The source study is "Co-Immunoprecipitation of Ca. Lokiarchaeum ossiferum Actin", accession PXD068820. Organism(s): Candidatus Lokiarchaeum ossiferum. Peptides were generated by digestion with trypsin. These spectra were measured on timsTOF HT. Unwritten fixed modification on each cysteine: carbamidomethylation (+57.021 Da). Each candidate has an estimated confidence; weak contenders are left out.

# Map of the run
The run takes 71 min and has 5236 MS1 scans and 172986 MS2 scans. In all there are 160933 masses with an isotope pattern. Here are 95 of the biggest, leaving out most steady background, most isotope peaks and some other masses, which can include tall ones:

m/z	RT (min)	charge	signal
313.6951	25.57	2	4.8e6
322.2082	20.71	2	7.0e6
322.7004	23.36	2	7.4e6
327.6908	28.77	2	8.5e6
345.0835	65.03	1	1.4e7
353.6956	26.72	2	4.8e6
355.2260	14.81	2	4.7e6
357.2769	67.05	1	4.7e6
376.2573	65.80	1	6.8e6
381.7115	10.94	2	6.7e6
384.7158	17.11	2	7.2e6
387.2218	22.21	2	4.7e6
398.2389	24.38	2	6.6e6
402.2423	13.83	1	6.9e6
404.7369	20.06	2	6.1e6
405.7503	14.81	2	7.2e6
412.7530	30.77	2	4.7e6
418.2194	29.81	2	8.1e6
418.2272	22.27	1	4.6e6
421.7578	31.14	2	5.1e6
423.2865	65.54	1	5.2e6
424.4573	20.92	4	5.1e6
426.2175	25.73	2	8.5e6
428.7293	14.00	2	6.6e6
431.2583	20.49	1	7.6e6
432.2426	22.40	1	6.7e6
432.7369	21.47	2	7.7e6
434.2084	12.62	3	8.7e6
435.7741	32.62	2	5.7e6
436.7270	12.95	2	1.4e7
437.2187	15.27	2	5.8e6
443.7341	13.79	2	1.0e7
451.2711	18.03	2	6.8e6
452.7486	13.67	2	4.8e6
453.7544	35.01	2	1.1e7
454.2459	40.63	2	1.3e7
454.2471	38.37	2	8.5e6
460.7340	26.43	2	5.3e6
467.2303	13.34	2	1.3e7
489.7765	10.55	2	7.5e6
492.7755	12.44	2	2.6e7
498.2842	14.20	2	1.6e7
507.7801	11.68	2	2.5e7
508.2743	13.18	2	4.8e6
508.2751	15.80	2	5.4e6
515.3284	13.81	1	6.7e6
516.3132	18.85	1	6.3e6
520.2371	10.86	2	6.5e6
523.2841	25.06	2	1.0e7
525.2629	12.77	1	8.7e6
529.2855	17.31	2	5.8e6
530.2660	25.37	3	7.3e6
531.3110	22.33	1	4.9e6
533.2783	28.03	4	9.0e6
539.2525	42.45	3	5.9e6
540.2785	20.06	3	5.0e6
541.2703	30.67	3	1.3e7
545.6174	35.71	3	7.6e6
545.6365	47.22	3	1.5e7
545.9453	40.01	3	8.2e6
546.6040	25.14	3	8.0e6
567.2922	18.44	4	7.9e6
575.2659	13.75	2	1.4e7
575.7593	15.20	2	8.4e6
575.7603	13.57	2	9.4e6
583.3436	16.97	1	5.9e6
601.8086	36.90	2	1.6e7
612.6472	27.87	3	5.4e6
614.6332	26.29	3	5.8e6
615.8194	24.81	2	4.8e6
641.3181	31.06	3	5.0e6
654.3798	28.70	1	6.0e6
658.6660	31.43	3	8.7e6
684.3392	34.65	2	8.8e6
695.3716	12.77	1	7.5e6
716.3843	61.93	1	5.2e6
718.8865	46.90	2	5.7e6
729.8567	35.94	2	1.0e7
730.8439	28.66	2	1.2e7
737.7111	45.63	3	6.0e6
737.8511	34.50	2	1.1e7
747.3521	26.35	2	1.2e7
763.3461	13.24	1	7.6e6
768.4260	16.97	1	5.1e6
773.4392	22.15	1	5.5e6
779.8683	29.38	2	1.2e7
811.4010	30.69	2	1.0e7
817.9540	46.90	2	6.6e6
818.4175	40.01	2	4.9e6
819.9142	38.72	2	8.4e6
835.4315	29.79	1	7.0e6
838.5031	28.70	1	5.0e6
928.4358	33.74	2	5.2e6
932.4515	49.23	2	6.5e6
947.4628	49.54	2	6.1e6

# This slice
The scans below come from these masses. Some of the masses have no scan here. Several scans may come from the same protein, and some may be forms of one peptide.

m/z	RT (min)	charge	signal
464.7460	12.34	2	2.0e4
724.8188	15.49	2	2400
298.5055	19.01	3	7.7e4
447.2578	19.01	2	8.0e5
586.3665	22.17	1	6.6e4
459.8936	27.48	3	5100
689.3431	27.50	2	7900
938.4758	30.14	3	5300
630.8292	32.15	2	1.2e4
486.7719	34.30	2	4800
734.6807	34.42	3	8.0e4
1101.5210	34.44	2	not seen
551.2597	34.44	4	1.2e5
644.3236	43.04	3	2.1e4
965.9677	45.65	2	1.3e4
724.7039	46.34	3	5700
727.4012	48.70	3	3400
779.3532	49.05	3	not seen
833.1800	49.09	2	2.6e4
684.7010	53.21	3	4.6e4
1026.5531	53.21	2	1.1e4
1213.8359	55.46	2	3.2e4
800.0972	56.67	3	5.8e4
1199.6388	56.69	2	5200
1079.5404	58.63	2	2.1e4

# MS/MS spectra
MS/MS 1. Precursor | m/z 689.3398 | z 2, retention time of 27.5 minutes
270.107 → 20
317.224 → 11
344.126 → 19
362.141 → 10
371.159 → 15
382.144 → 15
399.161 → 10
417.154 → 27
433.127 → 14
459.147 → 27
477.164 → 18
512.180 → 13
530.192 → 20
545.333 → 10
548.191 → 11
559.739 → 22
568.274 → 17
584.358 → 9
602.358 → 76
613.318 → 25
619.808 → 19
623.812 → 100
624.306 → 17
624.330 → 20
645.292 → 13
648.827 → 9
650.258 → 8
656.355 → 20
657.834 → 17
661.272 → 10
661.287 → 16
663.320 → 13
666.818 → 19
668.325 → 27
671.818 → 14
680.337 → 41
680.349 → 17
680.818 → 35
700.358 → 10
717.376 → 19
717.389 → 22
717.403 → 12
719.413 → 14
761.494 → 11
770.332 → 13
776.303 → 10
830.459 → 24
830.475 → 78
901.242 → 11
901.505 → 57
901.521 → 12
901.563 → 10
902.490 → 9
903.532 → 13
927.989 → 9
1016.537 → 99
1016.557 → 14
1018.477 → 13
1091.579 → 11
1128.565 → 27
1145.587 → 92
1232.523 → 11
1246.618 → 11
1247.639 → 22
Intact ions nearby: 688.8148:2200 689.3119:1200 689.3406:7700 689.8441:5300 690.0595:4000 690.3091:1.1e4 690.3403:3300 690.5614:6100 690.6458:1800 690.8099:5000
Fragment assignments:
- 623.81: y_11++
- 1016.54: y_9
- 1145.59: y_10
- 830.48: y_7
- 602.36: y_5
- 901.51: y_8
- 680.34: parent-H2O++
- 680.82: parent-NH3++
- 459.15: b_4-H2O
- 1128.57: y_10-NH3
- 559.74: b_10++
- 717.39: y_6
- 530.19: b_5-H2O
- 344.13: b_3-H2O
- 477.16: b_4
- 661.29: b_6
- 1246.62: y_11
- 545.33: y_4
- 362.14: b_3
- 700.36: y_6-NH3
- 776.30: b_7
- 584.36: y_5-H2O
Proposed peptide: MTEDAIDGERLK
Estimated confidence: confident
Protein: Complement C3 (C3, Q2UVX4, Bos taurus), a common contaminant

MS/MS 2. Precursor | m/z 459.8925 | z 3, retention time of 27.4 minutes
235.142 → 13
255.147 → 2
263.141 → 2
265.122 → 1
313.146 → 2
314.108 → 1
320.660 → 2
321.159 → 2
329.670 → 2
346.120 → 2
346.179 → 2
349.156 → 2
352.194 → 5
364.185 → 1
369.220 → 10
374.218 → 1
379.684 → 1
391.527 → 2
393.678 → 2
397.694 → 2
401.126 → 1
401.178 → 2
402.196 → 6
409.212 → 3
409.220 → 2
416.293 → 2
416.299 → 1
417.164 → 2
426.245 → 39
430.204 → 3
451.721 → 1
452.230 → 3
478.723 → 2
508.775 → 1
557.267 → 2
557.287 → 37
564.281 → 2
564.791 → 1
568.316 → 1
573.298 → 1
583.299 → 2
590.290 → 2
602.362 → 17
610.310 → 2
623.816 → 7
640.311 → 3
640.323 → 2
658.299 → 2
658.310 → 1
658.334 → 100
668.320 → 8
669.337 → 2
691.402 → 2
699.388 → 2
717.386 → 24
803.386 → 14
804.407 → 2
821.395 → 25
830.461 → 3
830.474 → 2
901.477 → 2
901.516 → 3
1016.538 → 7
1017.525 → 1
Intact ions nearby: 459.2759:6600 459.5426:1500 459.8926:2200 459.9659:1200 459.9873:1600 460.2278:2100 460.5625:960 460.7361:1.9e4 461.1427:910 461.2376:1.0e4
The same neutral mass as scan 1, in a different charge state and at about the same time. The peaks in common include that scan's y_5, y_6, y_7, y_8, y_9 and y_11++.
Fragment assignments:
- 717.39: y_6
- 602.36: y_5
- 623.82: y_11++
- 1016.54: y_9
- 901.52: y_8
- 699.39: y_6-H2O
- 830.47: y_7
- 564.28: y_10-H2O++
- 508.78: y_9++
- 564.79: y_10-NH3++
- 416.30: y_3
- 573.30: y_10++
Proposed peptide: MTEDAIDGERLK
Estimated confidence: confident
Protein: Complement C3 (C3, Q2UVX4, Bos taurus), a common contaminant

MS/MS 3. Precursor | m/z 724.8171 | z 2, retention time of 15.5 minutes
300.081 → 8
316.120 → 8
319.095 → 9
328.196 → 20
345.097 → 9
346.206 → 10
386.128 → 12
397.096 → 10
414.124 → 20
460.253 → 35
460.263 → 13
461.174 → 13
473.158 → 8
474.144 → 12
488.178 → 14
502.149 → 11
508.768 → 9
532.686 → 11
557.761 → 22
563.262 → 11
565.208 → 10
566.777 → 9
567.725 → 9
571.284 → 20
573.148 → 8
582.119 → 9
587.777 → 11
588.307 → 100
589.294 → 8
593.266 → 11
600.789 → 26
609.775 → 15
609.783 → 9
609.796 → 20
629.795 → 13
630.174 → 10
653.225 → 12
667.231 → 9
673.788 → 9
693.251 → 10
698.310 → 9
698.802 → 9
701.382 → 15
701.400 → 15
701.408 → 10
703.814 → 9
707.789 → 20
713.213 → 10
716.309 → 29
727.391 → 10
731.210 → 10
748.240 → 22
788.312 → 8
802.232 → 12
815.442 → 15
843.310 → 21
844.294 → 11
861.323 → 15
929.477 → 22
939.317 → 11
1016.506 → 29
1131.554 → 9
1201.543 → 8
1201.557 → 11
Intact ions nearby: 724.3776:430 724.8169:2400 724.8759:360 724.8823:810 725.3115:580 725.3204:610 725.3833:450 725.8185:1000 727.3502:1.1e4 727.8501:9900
Fragment assignments:
- 588.31: y_5
- 460.25: y_4
- 1016.51: y_9
- 716.31: parent-NH3++
- 600.79: y_11-H2O++
- 929.48: y_8
- 557.76: y_10-NH3++
- 748.24: b_7
- 843.31: b_8-H2O
- 571.28: y_5-NH3
- 328.20: y_3-H2O
- 815.44: y_7
- 701.40: y_6
- 861.32: b_8
- 502.15: b_5-H2O
- 844.29: b_8-NH3
- 346.21: y_3
- 731.21: b_7-NH3
- 609.78: y_11++
- 1131.55: y_10
- 508.77: y_9++
- 1201.54: y_11-NH3
- 300.08: b_3-H2O
Proposed peptide: DDSDSNNIQNQAK
Estimated confidence: confident
Protein: Regulator of RpoS (NEF87_003763, A0ABY6HVV7)

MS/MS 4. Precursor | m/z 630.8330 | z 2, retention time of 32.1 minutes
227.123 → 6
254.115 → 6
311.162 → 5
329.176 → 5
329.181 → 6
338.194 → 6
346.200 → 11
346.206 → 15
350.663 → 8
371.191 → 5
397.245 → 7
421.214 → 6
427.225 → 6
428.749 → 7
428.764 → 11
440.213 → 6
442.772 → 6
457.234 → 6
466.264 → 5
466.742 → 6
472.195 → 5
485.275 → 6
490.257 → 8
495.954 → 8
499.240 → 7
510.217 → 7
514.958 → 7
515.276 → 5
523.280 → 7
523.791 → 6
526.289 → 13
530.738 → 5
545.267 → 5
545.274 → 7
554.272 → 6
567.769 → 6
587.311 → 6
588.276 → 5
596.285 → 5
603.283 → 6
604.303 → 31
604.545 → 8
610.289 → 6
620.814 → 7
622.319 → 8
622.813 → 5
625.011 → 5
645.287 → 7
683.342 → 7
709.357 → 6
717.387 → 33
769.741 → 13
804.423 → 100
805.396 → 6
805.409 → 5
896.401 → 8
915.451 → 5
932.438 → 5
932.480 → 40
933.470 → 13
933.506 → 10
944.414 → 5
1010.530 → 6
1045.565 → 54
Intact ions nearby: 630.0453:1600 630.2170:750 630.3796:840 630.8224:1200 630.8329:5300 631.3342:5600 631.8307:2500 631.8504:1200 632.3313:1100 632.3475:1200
Fragment assignments:
- 804.42: y_7
- 1045.57: y_9
- 932.48: y_8
- 717.39: y_6
- 604.30: y_5
- 490.26: y_4
- 622.32: parent-NH3++
- 523.28: y_9++
- 466.74: y_8++
- 587.31: y_10++
- 457.23: b_4
- 440.21: b_4-NH3
- 329.18: b_3
- 915.45: y_8-NH3
Proposed peptide: SQLQSINSDLR
Estimated confidence: confident
Protein: Uncharacterized protein (NEF87_001813, A0ABY6HQB3)

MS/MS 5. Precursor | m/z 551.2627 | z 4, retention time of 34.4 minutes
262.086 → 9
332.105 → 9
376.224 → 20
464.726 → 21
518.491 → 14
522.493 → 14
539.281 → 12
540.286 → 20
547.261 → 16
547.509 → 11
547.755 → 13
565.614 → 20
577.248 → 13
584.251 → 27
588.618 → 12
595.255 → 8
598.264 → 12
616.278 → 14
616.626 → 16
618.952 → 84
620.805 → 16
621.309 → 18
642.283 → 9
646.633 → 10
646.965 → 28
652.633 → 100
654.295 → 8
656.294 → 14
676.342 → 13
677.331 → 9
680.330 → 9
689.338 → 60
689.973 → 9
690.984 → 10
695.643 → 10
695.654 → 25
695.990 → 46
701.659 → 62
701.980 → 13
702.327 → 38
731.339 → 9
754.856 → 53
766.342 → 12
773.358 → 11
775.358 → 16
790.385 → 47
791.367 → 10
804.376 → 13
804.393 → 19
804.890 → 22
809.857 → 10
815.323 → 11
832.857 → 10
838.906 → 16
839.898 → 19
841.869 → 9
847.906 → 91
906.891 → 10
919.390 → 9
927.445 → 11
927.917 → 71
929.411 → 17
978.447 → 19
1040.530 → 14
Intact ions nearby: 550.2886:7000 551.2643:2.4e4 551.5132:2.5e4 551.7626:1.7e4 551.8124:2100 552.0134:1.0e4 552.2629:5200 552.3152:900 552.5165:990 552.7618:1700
Fragment assignments:
- 652.63: y_16+++
- 847.91: y_14++
- 618.95: y_15+++
- 927.92: y_15++
- 701.66: y_17+++
- 689.34: y_11++
- 754.86: y_12++
- 790.39: y_6
- 804.89: y_13++ M+1
- 565.61: y_14+++
- 376.22: y_3
- 804.39: y_13++
- 978.45: y_16++
- 621.31: y_10++ M+1
- 838.91: y_14-H2O++
- 620.81: y_10++
- 1040.53: y_8
- 577.25: b_5-H2O
- 676.34: y_5
- 539.28: y_4
- 773.36: y_6-NH3
- 927.45: y_7
- 680.33: y_11-H2O++
- 262.09: internal TC
- 595.26: b_5
Proposed peptide: VFTCSVMHEALHNHYTQK
Estimated confidence: confident

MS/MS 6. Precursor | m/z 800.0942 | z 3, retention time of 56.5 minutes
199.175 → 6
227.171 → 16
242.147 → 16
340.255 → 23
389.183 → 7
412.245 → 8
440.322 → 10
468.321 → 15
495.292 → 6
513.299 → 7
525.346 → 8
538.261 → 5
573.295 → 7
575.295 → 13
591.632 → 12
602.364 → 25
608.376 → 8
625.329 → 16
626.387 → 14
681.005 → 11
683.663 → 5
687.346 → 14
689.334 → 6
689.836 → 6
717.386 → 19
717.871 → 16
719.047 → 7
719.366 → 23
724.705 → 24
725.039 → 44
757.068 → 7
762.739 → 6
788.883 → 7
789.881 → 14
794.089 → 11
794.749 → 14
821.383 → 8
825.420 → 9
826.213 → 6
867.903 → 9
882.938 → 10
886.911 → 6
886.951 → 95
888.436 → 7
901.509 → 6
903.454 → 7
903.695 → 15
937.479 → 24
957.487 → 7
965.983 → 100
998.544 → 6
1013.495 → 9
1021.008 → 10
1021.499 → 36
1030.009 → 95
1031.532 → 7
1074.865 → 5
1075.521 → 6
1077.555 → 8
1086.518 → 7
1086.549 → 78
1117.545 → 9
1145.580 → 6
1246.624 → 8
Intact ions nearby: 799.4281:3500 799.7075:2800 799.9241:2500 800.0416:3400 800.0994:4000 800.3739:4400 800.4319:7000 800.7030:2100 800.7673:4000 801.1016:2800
Relative to scan 1, the neutral mass is about 1020.60 Da heavier. Recurring here: that scan's y_5, y_6, y_8, y_10 and y_11.
Fragment assignments:
- 965.98: y_18++
- 1030.01: y_19++
- 886.95: y_16++
- 1086.55: y_20++
- 725.04: y_20+++ M+1
- 1021.50: y_19-NH3++
- 602.36: y_5
- 937.48: y_17++
- 724.71: y_20+++
- 340.26: b_3
- 717.39: y_6
- 227.17: b_2
- 468.32: b_4
- 626.39: b_6
- 794.09: parent-H2O+++
- 1021.01: y_19-H2O++
- 440.32: a_4
- 1077.56: y_20-H2O++
- 1246.62: y_11
- 608.38: b_6-H2O
- 525.35: b_5
- 788.88: y_14++
- 573.30: y_10++
- 1145.58: y_10
- 689.84: y_12++ M+1
- 901.51: y_8
- 998.54: y_9-H2O
- 689.33: y_12++
Proposed peptide: ILLQGTPVAQMTEDAIDGERLK
Estimated confidence: confident
Protein: Complement C3 (C3, Q2UVX4, Bos taurus), a common contaminant

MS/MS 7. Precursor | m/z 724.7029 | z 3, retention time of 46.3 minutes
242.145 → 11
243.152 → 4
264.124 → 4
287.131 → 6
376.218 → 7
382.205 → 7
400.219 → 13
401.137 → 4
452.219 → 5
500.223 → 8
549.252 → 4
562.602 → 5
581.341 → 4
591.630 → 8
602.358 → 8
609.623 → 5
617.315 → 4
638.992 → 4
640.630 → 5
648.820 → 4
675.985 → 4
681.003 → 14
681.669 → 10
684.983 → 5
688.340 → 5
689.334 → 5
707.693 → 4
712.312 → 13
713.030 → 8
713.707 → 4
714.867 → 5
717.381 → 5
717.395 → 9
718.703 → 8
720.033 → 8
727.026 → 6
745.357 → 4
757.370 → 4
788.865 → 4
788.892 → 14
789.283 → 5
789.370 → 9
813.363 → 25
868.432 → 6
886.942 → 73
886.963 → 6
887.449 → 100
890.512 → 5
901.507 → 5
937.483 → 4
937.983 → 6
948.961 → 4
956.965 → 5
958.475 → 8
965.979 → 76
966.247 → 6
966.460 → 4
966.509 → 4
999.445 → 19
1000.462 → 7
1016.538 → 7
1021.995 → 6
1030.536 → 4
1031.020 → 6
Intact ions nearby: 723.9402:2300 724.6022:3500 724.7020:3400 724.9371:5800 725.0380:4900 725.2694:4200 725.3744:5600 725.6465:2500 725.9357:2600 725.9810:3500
Compared with scan 6, the neutral mass is about 226.17 Da lighter. The peaks in common include scan 6's y_5, y_6, y_8, y_12++, y_14++, y_16++, y_17++ and y_18++. Moved by the same mass: scan 6's b_4 to 242.15 (b_2 here), b_6 to 400.22 (b_4 here).
Fragment assignments:
- 887.45: y_16++ M+1
- 965.98: y_18++
- 886.94: y_16++
- 788.89: y_14++
- 400.22: b_4
- 242.15: b_2
- 717.40: y_6
- 718.70: parent-H2O+++
- 602.36: y_5
- 1016.54: y_9
- 382.21: b_4-H2O
- 937.98: y_17++ M+1
- 956.97: b_18++
- 689.33: y_12++
- 901.51: y_8
- 937.48: y_17++
Proposed peptide: LQGTPVAQMTEDAIDGERLK
Estimated confidence: confident
Protein: Complement C3 (C3, Q2UVX4, Bos taurus), a common contaminant

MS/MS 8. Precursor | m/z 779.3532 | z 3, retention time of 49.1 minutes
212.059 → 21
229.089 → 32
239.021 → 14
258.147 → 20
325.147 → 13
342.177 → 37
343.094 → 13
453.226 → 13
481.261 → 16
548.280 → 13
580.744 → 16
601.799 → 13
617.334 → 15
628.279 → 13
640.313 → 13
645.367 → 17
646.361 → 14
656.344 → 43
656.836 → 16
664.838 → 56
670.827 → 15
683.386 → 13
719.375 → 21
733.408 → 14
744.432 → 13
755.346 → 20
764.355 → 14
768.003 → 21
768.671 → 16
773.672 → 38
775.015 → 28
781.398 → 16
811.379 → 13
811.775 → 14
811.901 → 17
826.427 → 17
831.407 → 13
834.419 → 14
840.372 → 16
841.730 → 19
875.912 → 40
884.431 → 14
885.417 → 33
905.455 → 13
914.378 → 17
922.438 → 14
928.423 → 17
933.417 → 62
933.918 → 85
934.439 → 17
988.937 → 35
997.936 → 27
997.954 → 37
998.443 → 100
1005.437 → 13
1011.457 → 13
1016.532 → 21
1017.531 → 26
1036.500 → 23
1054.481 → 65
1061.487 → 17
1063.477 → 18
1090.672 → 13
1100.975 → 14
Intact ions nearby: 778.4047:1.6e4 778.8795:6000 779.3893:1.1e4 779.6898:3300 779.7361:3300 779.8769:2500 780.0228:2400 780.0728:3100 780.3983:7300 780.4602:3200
Fragment assignments:
- 933.92: y_16++ M+1
- 1054.48: y_18++
- 933.42: y_16++
- 875.91: y_15++
- 773.67: parent-NH3+++
- 342.18: b_3
- 988.94: y_17-H2O++
- 229.09: b_2
- 997.94: y_17++
- 1036.50: y_9
- 834.42: y_7
- 453.23: y_8++
- 905.46: y_8
- 811.38: y_14++
- 325.15: b_3-NH3
Proposed peptide: NNLEDELDDELMADKSEDIK
Estimated confidence: fairly confident
Protein: DNA-directed RNA polymerase RBP11-like dimerisation domain-containing protein (NEF87_001956, A0ABY6HQ79)

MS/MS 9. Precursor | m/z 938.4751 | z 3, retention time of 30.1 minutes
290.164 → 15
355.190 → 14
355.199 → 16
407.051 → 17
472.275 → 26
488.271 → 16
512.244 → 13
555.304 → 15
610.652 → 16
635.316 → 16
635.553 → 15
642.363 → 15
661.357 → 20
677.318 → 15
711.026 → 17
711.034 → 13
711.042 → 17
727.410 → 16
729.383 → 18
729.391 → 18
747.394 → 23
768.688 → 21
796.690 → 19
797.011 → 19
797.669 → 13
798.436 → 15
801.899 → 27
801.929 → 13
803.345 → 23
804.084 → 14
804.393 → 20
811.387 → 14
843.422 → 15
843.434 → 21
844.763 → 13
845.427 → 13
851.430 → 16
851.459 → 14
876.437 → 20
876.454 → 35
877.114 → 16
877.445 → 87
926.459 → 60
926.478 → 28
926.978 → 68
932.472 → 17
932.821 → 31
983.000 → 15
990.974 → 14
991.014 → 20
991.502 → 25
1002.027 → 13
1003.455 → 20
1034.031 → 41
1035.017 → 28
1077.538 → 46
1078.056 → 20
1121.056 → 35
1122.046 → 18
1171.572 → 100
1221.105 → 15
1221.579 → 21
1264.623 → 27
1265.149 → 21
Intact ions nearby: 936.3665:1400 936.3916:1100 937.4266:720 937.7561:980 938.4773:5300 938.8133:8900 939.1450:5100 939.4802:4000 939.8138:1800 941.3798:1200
Fragment assignments:
- 1171.57: y_22++
- 1077.54: y_20++
- 1034.03: y_19++
- 1121.06: y_21++
- 926.48: y_17++
- 1264.62: y_24++
- 472.28: b_5
- 747.39: b_8
- 729.38: b_8-H2O
- 932.47: parent-H2O+++
- 355.20: b_4-H2O
- 555.30: b_6-H2O
- 843.42: y_24+++
- 1221.11: y_23++
Proposed peptide: SVVSVTSSSQPVTCNVAHPATNTKVDK
Estimated confidence: fairly confident

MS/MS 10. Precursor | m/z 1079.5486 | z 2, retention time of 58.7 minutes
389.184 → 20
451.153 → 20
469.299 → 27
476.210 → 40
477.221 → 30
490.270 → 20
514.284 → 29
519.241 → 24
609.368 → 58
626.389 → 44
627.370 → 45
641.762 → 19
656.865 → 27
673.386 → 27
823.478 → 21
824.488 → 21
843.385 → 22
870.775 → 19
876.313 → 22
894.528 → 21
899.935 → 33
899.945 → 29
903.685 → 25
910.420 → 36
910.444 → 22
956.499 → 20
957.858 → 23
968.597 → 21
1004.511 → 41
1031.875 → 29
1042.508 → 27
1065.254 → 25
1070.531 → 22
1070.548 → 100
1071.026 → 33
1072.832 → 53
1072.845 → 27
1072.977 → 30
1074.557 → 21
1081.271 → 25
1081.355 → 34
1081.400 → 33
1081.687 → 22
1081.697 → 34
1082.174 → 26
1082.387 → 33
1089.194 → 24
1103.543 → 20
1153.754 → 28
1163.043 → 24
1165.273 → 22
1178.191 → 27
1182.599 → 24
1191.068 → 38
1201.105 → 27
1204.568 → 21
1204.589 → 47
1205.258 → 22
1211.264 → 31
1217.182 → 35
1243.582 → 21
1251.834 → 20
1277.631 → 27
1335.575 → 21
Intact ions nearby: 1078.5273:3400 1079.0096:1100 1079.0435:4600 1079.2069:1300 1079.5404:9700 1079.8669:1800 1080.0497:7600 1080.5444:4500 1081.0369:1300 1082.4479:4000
Fragment assignments: no ion series assigned
Proposed peptide: no reliable match

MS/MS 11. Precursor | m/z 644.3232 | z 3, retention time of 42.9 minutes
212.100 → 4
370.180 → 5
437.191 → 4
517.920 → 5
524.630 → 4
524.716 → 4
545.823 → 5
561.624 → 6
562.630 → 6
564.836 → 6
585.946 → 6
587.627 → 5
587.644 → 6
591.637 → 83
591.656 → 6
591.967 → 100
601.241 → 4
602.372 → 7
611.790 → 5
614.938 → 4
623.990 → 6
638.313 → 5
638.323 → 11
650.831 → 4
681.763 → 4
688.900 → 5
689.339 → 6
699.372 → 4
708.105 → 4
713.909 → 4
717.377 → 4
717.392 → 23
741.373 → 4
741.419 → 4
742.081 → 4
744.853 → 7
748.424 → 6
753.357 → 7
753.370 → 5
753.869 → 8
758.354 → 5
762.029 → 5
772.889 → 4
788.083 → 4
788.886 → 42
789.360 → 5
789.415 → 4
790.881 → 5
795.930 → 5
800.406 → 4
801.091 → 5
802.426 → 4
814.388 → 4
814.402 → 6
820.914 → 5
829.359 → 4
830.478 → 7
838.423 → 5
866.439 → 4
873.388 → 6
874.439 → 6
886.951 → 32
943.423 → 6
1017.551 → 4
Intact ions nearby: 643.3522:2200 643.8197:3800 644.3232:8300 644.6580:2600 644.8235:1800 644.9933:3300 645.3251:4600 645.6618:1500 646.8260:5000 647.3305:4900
Relative to scan 7, the neutral mass is about 241.14 Da lighter. Shared peaks include scan 7's y_5, y_6, y_12++, y_14++ and y_16++.
Fragment assignments:
- 591.97: y_16+++ M+1
- 591.64: y_16+++
- 788.89: y_14++
- 886.95: y_16++
- 717.39: y_6
- 638.32: parent-H2O+++
- 602.37: y_5
- 830.48: y_7
- 744.85: y_13-NH3++
- 689.34: y_12++
- 838.42: y_15++
- 753.37: y_13++
Proposed peptide: GTPVAQMTEDAIDGERLK
Estimated confidence: fairly confident
Protein: Complement C3 (C3, Q2UVX4, Bos taurus), a common contaminant

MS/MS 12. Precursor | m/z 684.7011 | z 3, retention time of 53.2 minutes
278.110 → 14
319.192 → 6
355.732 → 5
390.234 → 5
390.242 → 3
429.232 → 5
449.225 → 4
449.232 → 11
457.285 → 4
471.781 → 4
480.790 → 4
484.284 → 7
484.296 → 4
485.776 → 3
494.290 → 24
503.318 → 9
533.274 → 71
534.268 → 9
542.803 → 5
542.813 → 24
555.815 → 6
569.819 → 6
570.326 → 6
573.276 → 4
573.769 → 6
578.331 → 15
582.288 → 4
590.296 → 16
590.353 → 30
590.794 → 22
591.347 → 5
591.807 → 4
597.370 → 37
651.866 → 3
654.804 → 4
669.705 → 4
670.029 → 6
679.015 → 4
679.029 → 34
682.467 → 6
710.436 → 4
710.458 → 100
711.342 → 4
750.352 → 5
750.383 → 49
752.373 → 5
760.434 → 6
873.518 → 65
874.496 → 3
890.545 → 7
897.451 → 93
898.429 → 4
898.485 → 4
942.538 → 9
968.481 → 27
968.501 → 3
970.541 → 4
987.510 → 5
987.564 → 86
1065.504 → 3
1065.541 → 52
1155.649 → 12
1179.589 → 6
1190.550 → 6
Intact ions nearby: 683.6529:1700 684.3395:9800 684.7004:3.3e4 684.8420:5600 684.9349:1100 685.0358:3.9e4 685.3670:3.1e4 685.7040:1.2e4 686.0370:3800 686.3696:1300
Fragment assignments:
- 710.46: b_6
- 897.45: y_8
- 987.56: b_8
- 533.27: y_10++
- 873.52: b_7
- 1065.54: y_10
- 750.38: y_7
- 597.37: b_5
- 679.03: parent-NH3+++
- 590.35: y_6
- 968.48: y_9
- 494.29: b_8++
- 542.81: b_9++
- 590.79: y_11++ M+1
- 590.30: y_11++
- 578.33: b_10++
- 1155.65: b_10
- 503.32: y_5
- 484.28: b_4
- 570.33: b_10-NH3++ M+1
- 1179.59: y_11
- 569.82: b_10-NH3++
- 319.19: y_3
- 355.73: b_6++
- 390.23: y_4
- 449.23: y_8++
- 970.54: b_8-NH3
- 651.87: b_11++
- 968.50: y_17-NH3++
- 390.24: internal LLY
- 485.78: b_8-NH3++
Proposed peptide: VRVELLYNPAFCSLATAK
Estimated confidence: confident
Protein: Complement C3 (C3, Q2UVX4, Bos taurus), a common contaminant

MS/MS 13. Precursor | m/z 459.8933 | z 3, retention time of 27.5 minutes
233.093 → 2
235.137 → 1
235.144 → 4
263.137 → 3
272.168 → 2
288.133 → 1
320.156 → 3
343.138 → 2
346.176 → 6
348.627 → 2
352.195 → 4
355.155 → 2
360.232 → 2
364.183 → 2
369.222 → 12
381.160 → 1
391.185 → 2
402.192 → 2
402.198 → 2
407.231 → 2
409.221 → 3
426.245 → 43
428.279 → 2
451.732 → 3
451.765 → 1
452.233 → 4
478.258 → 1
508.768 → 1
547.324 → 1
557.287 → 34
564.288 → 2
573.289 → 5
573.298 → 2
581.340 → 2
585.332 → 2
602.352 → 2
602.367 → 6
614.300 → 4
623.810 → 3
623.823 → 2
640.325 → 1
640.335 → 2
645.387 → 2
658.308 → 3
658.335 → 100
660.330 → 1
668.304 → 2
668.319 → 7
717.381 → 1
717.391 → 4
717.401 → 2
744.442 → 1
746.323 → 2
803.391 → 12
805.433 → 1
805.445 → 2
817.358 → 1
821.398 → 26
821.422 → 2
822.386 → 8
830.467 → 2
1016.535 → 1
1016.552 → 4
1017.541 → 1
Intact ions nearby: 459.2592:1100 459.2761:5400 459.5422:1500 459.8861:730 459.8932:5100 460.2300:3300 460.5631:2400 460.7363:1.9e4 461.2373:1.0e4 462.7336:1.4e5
The same precursor as scan 2 and at about the same time. The peaks in common include scan 2's y_5, y_6, y_7, y_9, y_9++, y_10++ and y_11++.
Fragment assignments:
- 602.37: y_5
- 573.29: y_10++
- 717.39: y_6
- 830.47: y_7
- 585.33: y_5-NH3
- 623.82: y_11++
- 564.29: y_10-H2O++
- 233.09: b_2
- 407.23: y_7-NH3++
- 1017.54: y_9 M+1
- 1016.54: y_9
- 508.77: y_9++
Proposed peptide: MTEDAIDGERLK
Estimated confidence: leaning
Protein: Complement C3 (C3, Q2UVX4, Bos taurus), a common contaminant, if the peptide is right

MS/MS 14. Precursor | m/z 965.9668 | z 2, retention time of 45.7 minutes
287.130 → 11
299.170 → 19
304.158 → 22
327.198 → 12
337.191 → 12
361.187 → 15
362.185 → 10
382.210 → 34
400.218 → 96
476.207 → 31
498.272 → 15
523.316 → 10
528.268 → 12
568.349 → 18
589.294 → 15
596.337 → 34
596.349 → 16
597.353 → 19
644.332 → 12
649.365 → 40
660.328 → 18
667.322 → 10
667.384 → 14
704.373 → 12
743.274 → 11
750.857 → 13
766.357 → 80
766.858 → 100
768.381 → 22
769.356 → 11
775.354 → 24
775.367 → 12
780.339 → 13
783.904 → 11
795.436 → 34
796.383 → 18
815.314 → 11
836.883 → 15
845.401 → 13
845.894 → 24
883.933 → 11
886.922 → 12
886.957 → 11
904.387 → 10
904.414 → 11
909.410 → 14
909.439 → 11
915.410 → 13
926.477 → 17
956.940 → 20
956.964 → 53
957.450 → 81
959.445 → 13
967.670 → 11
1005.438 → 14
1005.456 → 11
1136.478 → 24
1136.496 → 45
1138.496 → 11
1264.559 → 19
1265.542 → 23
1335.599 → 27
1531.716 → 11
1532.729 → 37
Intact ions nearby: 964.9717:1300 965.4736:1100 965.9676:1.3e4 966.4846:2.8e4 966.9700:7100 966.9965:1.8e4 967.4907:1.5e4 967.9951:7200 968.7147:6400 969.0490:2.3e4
Relative to scan 7, the neutral mass is about 241.17 Da lighter. Shared peaks include that scan's b_4. Moved by the same mass, divided by the ion's charge: scan 7's y_5 to 361.19 (y_3 here), y_8 to 660.33 (y_6 here), y_9 to 775.35 (y_7 here), y_16++ to 766.36 (y_14++ here), y_18++ to 845.40 (y_16++ here).
Fragment assignments:
- 766.86: y_14++ M+1
- 400.22: b_4
- 957.45: parent-NH3++
- 766.36: y_14++
- 956.96: parent-H2O++
- 1136.50: y_10
- 649.37: b_7-H2O
- 596.34: b_6
- 382.21: b_4-H2O
- 795.44: b_8
- 476.21: y_4
- 1335.60: y_12
- 775.35: y_7
- 304.16: y_2
- 299.17: b_3
- 1264.56: y_11
- 568.35: a_6
- 660.33: y_6
- 926.48: b_9
- 361.19: y_3
- 836.88: y_16-NH3++
- 589.29: y_5
- 667.38: b_7
- 909.41: y_17++
- 845.40: y_16++
- 1005.46: y_9
- 1531.72: y_14
- 287.13: y_2-NH3
- 904.41: y_8
- 909.44: b_9-NH3
Proposed peptide: LQGTPVAQMTEDAIDGER
Estimated confidence: confident
Protein: Complement C3 (C3, Q2UVX4, Bos taurus), a common contaminant

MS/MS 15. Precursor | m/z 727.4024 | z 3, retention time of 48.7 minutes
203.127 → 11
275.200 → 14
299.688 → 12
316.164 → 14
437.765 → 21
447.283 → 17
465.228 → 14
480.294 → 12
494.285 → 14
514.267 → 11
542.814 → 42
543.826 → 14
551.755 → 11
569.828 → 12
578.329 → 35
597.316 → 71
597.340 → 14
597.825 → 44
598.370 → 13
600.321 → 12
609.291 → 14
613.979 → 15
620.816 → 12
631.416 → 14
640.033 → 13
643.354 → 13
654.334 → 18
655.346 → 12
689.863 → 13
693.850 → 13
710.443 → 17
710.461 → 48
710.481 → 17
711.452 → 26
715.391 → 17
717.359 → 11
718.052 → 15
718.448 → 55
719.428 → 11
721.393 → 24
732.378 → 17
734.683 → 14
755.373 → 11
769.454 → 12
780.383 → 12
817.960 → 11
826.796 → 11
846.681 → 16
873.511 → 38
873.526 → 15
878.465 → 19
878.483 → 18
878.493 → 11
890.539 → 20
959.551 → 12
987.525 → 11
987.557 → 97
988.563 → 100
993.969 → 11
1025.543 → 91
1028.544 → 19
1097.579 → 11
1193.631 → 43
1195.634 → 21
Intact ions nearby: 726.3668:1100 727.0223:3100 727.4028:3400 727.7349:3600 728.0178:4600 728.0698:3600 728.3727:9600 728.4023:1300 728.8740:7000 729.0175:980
Compared with scan 12, this peptide measures about 128.10 Da heavier. Recurring here: that scan's b_6, b_7, b_8, b_8++, b_9++ and b_10++. Moved by the same mass: scan 12's y_5 to 631.42 (y_6 here), y_6 to 718.45 (y_7 here), y_7 to 878.48 (y_8 here), y_8 to 1025.54 (y_9 here), y_10 to 1193.63 (y_11 here).
Fragment assignments:
- 988.56: b_8 M+1
- 987.56: b_8
- 1025.54: y_9
- 597.32: y_11++
- 718.45: y_7
- 710.46: b_6
- 1193.63: y_11
- 542.81: b_9++
- 578.33: b_10++
- 721.39: parent-H2O+++
- 654.33: y_12++
- 878.48: y_8
- 873.53: b_7
- 631.42: y_6
- 316.16: internal PAF
- 494.29: b_8++
- 643.35: b_11-NH3++
Proposed peptide: VRVELLYNPAFCSLATAKK
Estimated confidence: fairly confident
Protein: Complement C3 (C3, Q2UVX4, Bos taurus), a common contaminant

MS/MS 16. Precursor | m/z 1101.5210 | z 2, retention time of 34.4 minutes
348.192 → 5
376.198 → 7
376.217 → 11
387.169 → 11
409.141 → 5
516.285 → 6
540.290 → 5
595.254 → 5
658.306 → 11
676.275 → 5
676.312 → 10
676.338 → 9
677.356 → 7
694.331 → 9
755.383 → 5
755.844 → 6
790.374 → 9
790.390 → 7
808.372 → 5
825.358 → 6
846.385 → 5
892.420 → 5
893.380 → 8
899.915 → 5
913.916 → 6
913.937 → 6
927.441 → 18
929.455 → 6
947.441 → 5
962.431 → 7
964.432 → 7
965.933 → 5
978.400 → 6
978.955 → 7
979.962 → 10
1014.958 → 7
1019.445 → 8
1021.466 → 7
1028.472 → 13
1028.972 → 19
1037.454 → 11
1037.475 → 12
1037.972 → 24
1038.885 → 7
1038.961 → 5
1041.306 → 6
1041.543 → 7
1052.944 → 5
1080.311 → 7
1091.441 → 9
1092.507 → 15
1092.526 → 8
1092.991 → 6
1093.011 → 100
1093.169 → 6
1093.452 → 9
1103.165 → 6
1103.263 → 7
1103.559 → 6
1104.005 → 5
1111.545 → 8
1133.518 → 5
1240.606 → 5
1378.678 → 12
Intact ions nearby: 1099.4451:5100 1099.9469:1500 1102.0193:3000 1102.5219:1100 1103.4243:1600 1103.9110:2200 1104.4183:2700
The same neutral mass as scan 5, at another charge and at about the same time. Recurring here: scan 5's b_5, y_3, y_5, y_6 and y_7.
Fragment assignments:
- 1093.01: parent-NH3++
- 1028.97: b_17++ M+1
- 927.44: y_7
- 1092.51: parent-H2O++
- 1028.47: b_17++
- 376.22: y_3
- 676.31: b_6-H2O
- 694.33: b_6
- 676.34: y_5
- 1019.45: b_17-H2O++
- 1111.55: y_9
- 790.39: y_6
- 962.43: b_8
- 964.43: b_16++
- 913.92: b_15++
- 825.36: b_7
- 348.19: b_3
- 595.25: b_5
- 1240.61: y_10
Proposed peptide: VFTCSVMHEALHNHYTQK
Estimated confidence: confident

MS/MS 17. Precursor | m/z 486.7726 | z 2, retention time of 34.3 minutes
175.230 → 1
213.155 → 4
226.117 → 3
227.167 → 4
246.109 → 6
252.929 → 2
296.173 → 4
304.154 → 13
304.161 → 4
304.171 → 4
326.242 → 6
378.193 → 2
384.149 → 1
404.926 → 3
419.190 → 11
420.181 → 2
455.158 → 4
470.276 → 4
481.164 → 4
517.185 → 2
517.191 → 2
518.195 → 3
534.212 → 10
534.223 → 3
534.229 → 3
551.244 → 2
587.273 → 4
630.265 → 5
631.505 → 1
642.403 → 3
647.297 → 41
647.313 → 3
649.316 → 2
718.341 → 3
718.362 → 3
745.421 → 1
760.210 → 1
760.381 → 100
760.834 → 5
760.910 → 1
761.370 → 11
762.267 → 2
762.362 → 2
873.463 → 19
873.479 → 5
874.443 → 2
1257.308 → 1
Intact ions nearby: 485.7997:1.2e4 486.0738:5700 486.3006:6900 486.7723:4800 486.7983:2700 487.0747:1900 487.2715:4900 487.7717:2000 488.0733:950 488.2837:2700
Fragment assignments:
- 760.38: y_6
- 647.30: y_5
- 873.46: y_7
- 419.19: y_3
- 534.21: y_4
- 326.24: b_3
- 630.27: y_5-NH3
- 304.16: y_2
- 517.19: y_4-NH3
Proposed peptide: VLIIDDER
Estimated confidence: confident
Protein: Regulator of RpoS (NEF87_003763, A0ABY6HVV7)

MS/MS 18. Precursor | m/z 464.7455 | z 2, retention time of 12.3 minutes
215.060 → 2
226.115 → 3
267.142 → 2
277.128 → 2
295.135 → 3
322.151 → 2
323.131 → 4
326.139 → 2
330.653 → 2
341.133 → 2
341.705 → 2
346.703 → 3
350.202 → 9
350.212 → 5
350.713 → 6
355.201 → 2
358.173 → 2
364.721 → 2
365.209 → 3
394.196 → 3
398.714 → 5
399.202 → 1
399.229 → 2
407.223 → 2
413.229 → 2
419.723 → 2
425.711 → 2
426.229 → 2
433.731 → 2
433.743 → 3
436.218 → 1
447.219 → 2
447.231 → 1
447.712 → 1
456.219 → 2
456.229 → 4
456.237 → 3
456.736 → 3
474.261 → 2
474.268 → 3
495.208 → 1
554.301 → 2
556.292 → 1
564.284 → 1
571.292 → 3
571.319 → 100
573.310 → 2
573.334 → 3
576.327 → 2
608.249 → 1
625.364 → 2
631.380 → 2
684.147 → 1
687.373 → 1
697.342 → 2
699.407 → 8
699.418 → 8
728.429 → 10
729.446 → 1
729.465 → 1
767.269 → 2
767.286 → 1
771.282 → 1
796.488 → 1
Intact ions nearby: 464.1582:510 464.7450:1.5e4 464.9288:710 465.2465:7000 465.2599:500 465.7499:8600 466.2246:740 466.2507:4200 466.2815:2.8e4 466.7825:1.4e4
Fragment assignments: no ion series assigned
Proposed peptide: no reliable match

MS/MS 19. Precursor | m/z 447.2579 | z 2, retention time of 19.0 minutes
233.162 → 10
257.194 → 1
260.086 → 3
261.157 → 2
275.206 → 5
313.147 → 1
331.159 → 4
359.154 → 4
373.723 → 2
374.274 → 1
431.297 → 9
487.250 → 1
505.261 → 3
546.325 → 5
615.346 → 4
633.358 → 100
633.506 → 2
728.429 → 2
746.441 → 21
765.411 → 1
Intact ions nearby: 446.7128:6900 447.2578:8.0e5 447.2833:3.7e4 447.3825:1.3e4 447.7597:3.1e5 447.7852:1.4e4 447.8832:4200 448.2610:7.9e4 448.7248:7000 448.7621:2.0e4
Fragment assignments:
- 633.36: y_6
- 746.44: y_7
- 233.16: a_2
- 431.30: y_4
- 546.33: y_5
- 275.21: y_2
- 615.35: y_6-H2O
- 359.15: internal SDGV
- 260.09: internal SDG
- 261.16: b_2
- 728.43: y_7-H2O
- 373.72: y_7++
- 374.27: y_3
- 257.19: y_2-H2O
Proposed peptide: FISDGVKK
Estimated confidence: confident
Protein: Complement C3 (C3, Q2UVX4, Bos taurus), a common contaminant

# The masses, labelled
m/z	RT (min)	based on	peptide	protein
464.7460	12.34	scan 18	not assigned	-
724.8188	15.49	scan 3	DDSDSNNIQNQAK	Regulator of RpoS (A0ABY6HVV7)
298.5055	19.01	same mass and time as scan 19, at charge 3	FISDGVKK	C3 of Bos taurus, a contaminant
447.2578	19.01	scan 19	FISDGVKK	C3 of Bos taurus, a contaminant
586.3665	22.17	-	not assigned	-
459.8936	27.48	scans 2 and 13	MTEDAIDGERLK	C3 of Bos taurus, a contaminant
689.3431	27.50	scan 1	MTEDAIDGERLK	C3 of Bos taurus, a contaminant
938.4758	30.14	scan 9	SVVSVTSSSQPVTCNVAHPATNTKVDK	-
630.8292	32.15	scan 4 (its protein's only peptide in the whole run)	SQLQSINSDLR	Uncharacterized protein (A0ABY6HQB3) (rests on one peptide)
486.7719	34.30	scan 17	VLIIDDER	Regulator of RpoS (A0ABY6HVV7)
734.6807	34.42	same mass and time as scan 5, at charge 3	VFTCSVMHEALHNHYTQK	-
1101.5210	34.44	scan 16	VFTCSVMHEALHNHYTQK	-
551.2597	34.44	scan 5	VFTCSVMHEALHNHYTQK	-
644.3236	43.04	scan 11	GTPVAQMTEDAIDGERLK	C3 of Bos taurus, a contaminant
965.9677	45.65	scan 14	LQGTPVAQMTEDAIDGER	C3 of Bos taurus, a contaminant
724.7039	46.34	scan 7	LQGTPVAQMTEDAIDGERLK	C3 of Bos taurus, a contaminant
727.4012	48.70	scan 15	VRVELLYNPAFCSLATAKK	C3 of Bos taurus, a contaminant
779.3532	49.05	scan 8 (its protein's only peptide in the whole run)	NNLEDELDDELMADKSEDIK	DNA-directed RNA polymerase RBP11-like dimerisation domain-containing protein (A0ABY6HQ79) (rests on one peptide)
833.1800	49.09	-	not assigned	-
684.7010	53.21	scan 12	VRVELLYNPAFCSLATAK	C3 of Bos taurus, a contaminant
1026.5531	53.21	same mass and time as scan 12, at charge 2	VRVELLYNPAFCSLATAK	C3 of Bos taurus, a contaminant
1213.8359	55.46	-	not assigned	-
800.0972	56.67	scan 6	ILLQGTPVAQMTEDAIDGERLK	C3 of Bos taurus, a contaminant
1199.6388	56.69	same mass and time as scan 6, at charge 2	ILLQGTPVAQMTEDAIDGERLK	C3 of Bos taurus, a contaminant
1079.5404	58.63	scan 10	not assigned	-

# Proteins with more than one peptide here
- Scans 1, 2, 6, 7, 11, 12, 14, 15 and 19: 8 peptides of Complement C3 (C3, Q2UVX4, Bos taurus), a common contaminant. These scans cover residues 861-879, 919-926 and 979-1000 of its 1661 residues. Scan 13 may belong here too.
- Scans 3 and 17: 2 peptides of Regulator of RpoS (NEF87_003763, A0ABY6HVV7). These scans cover residues 13-33 of its 229 residues.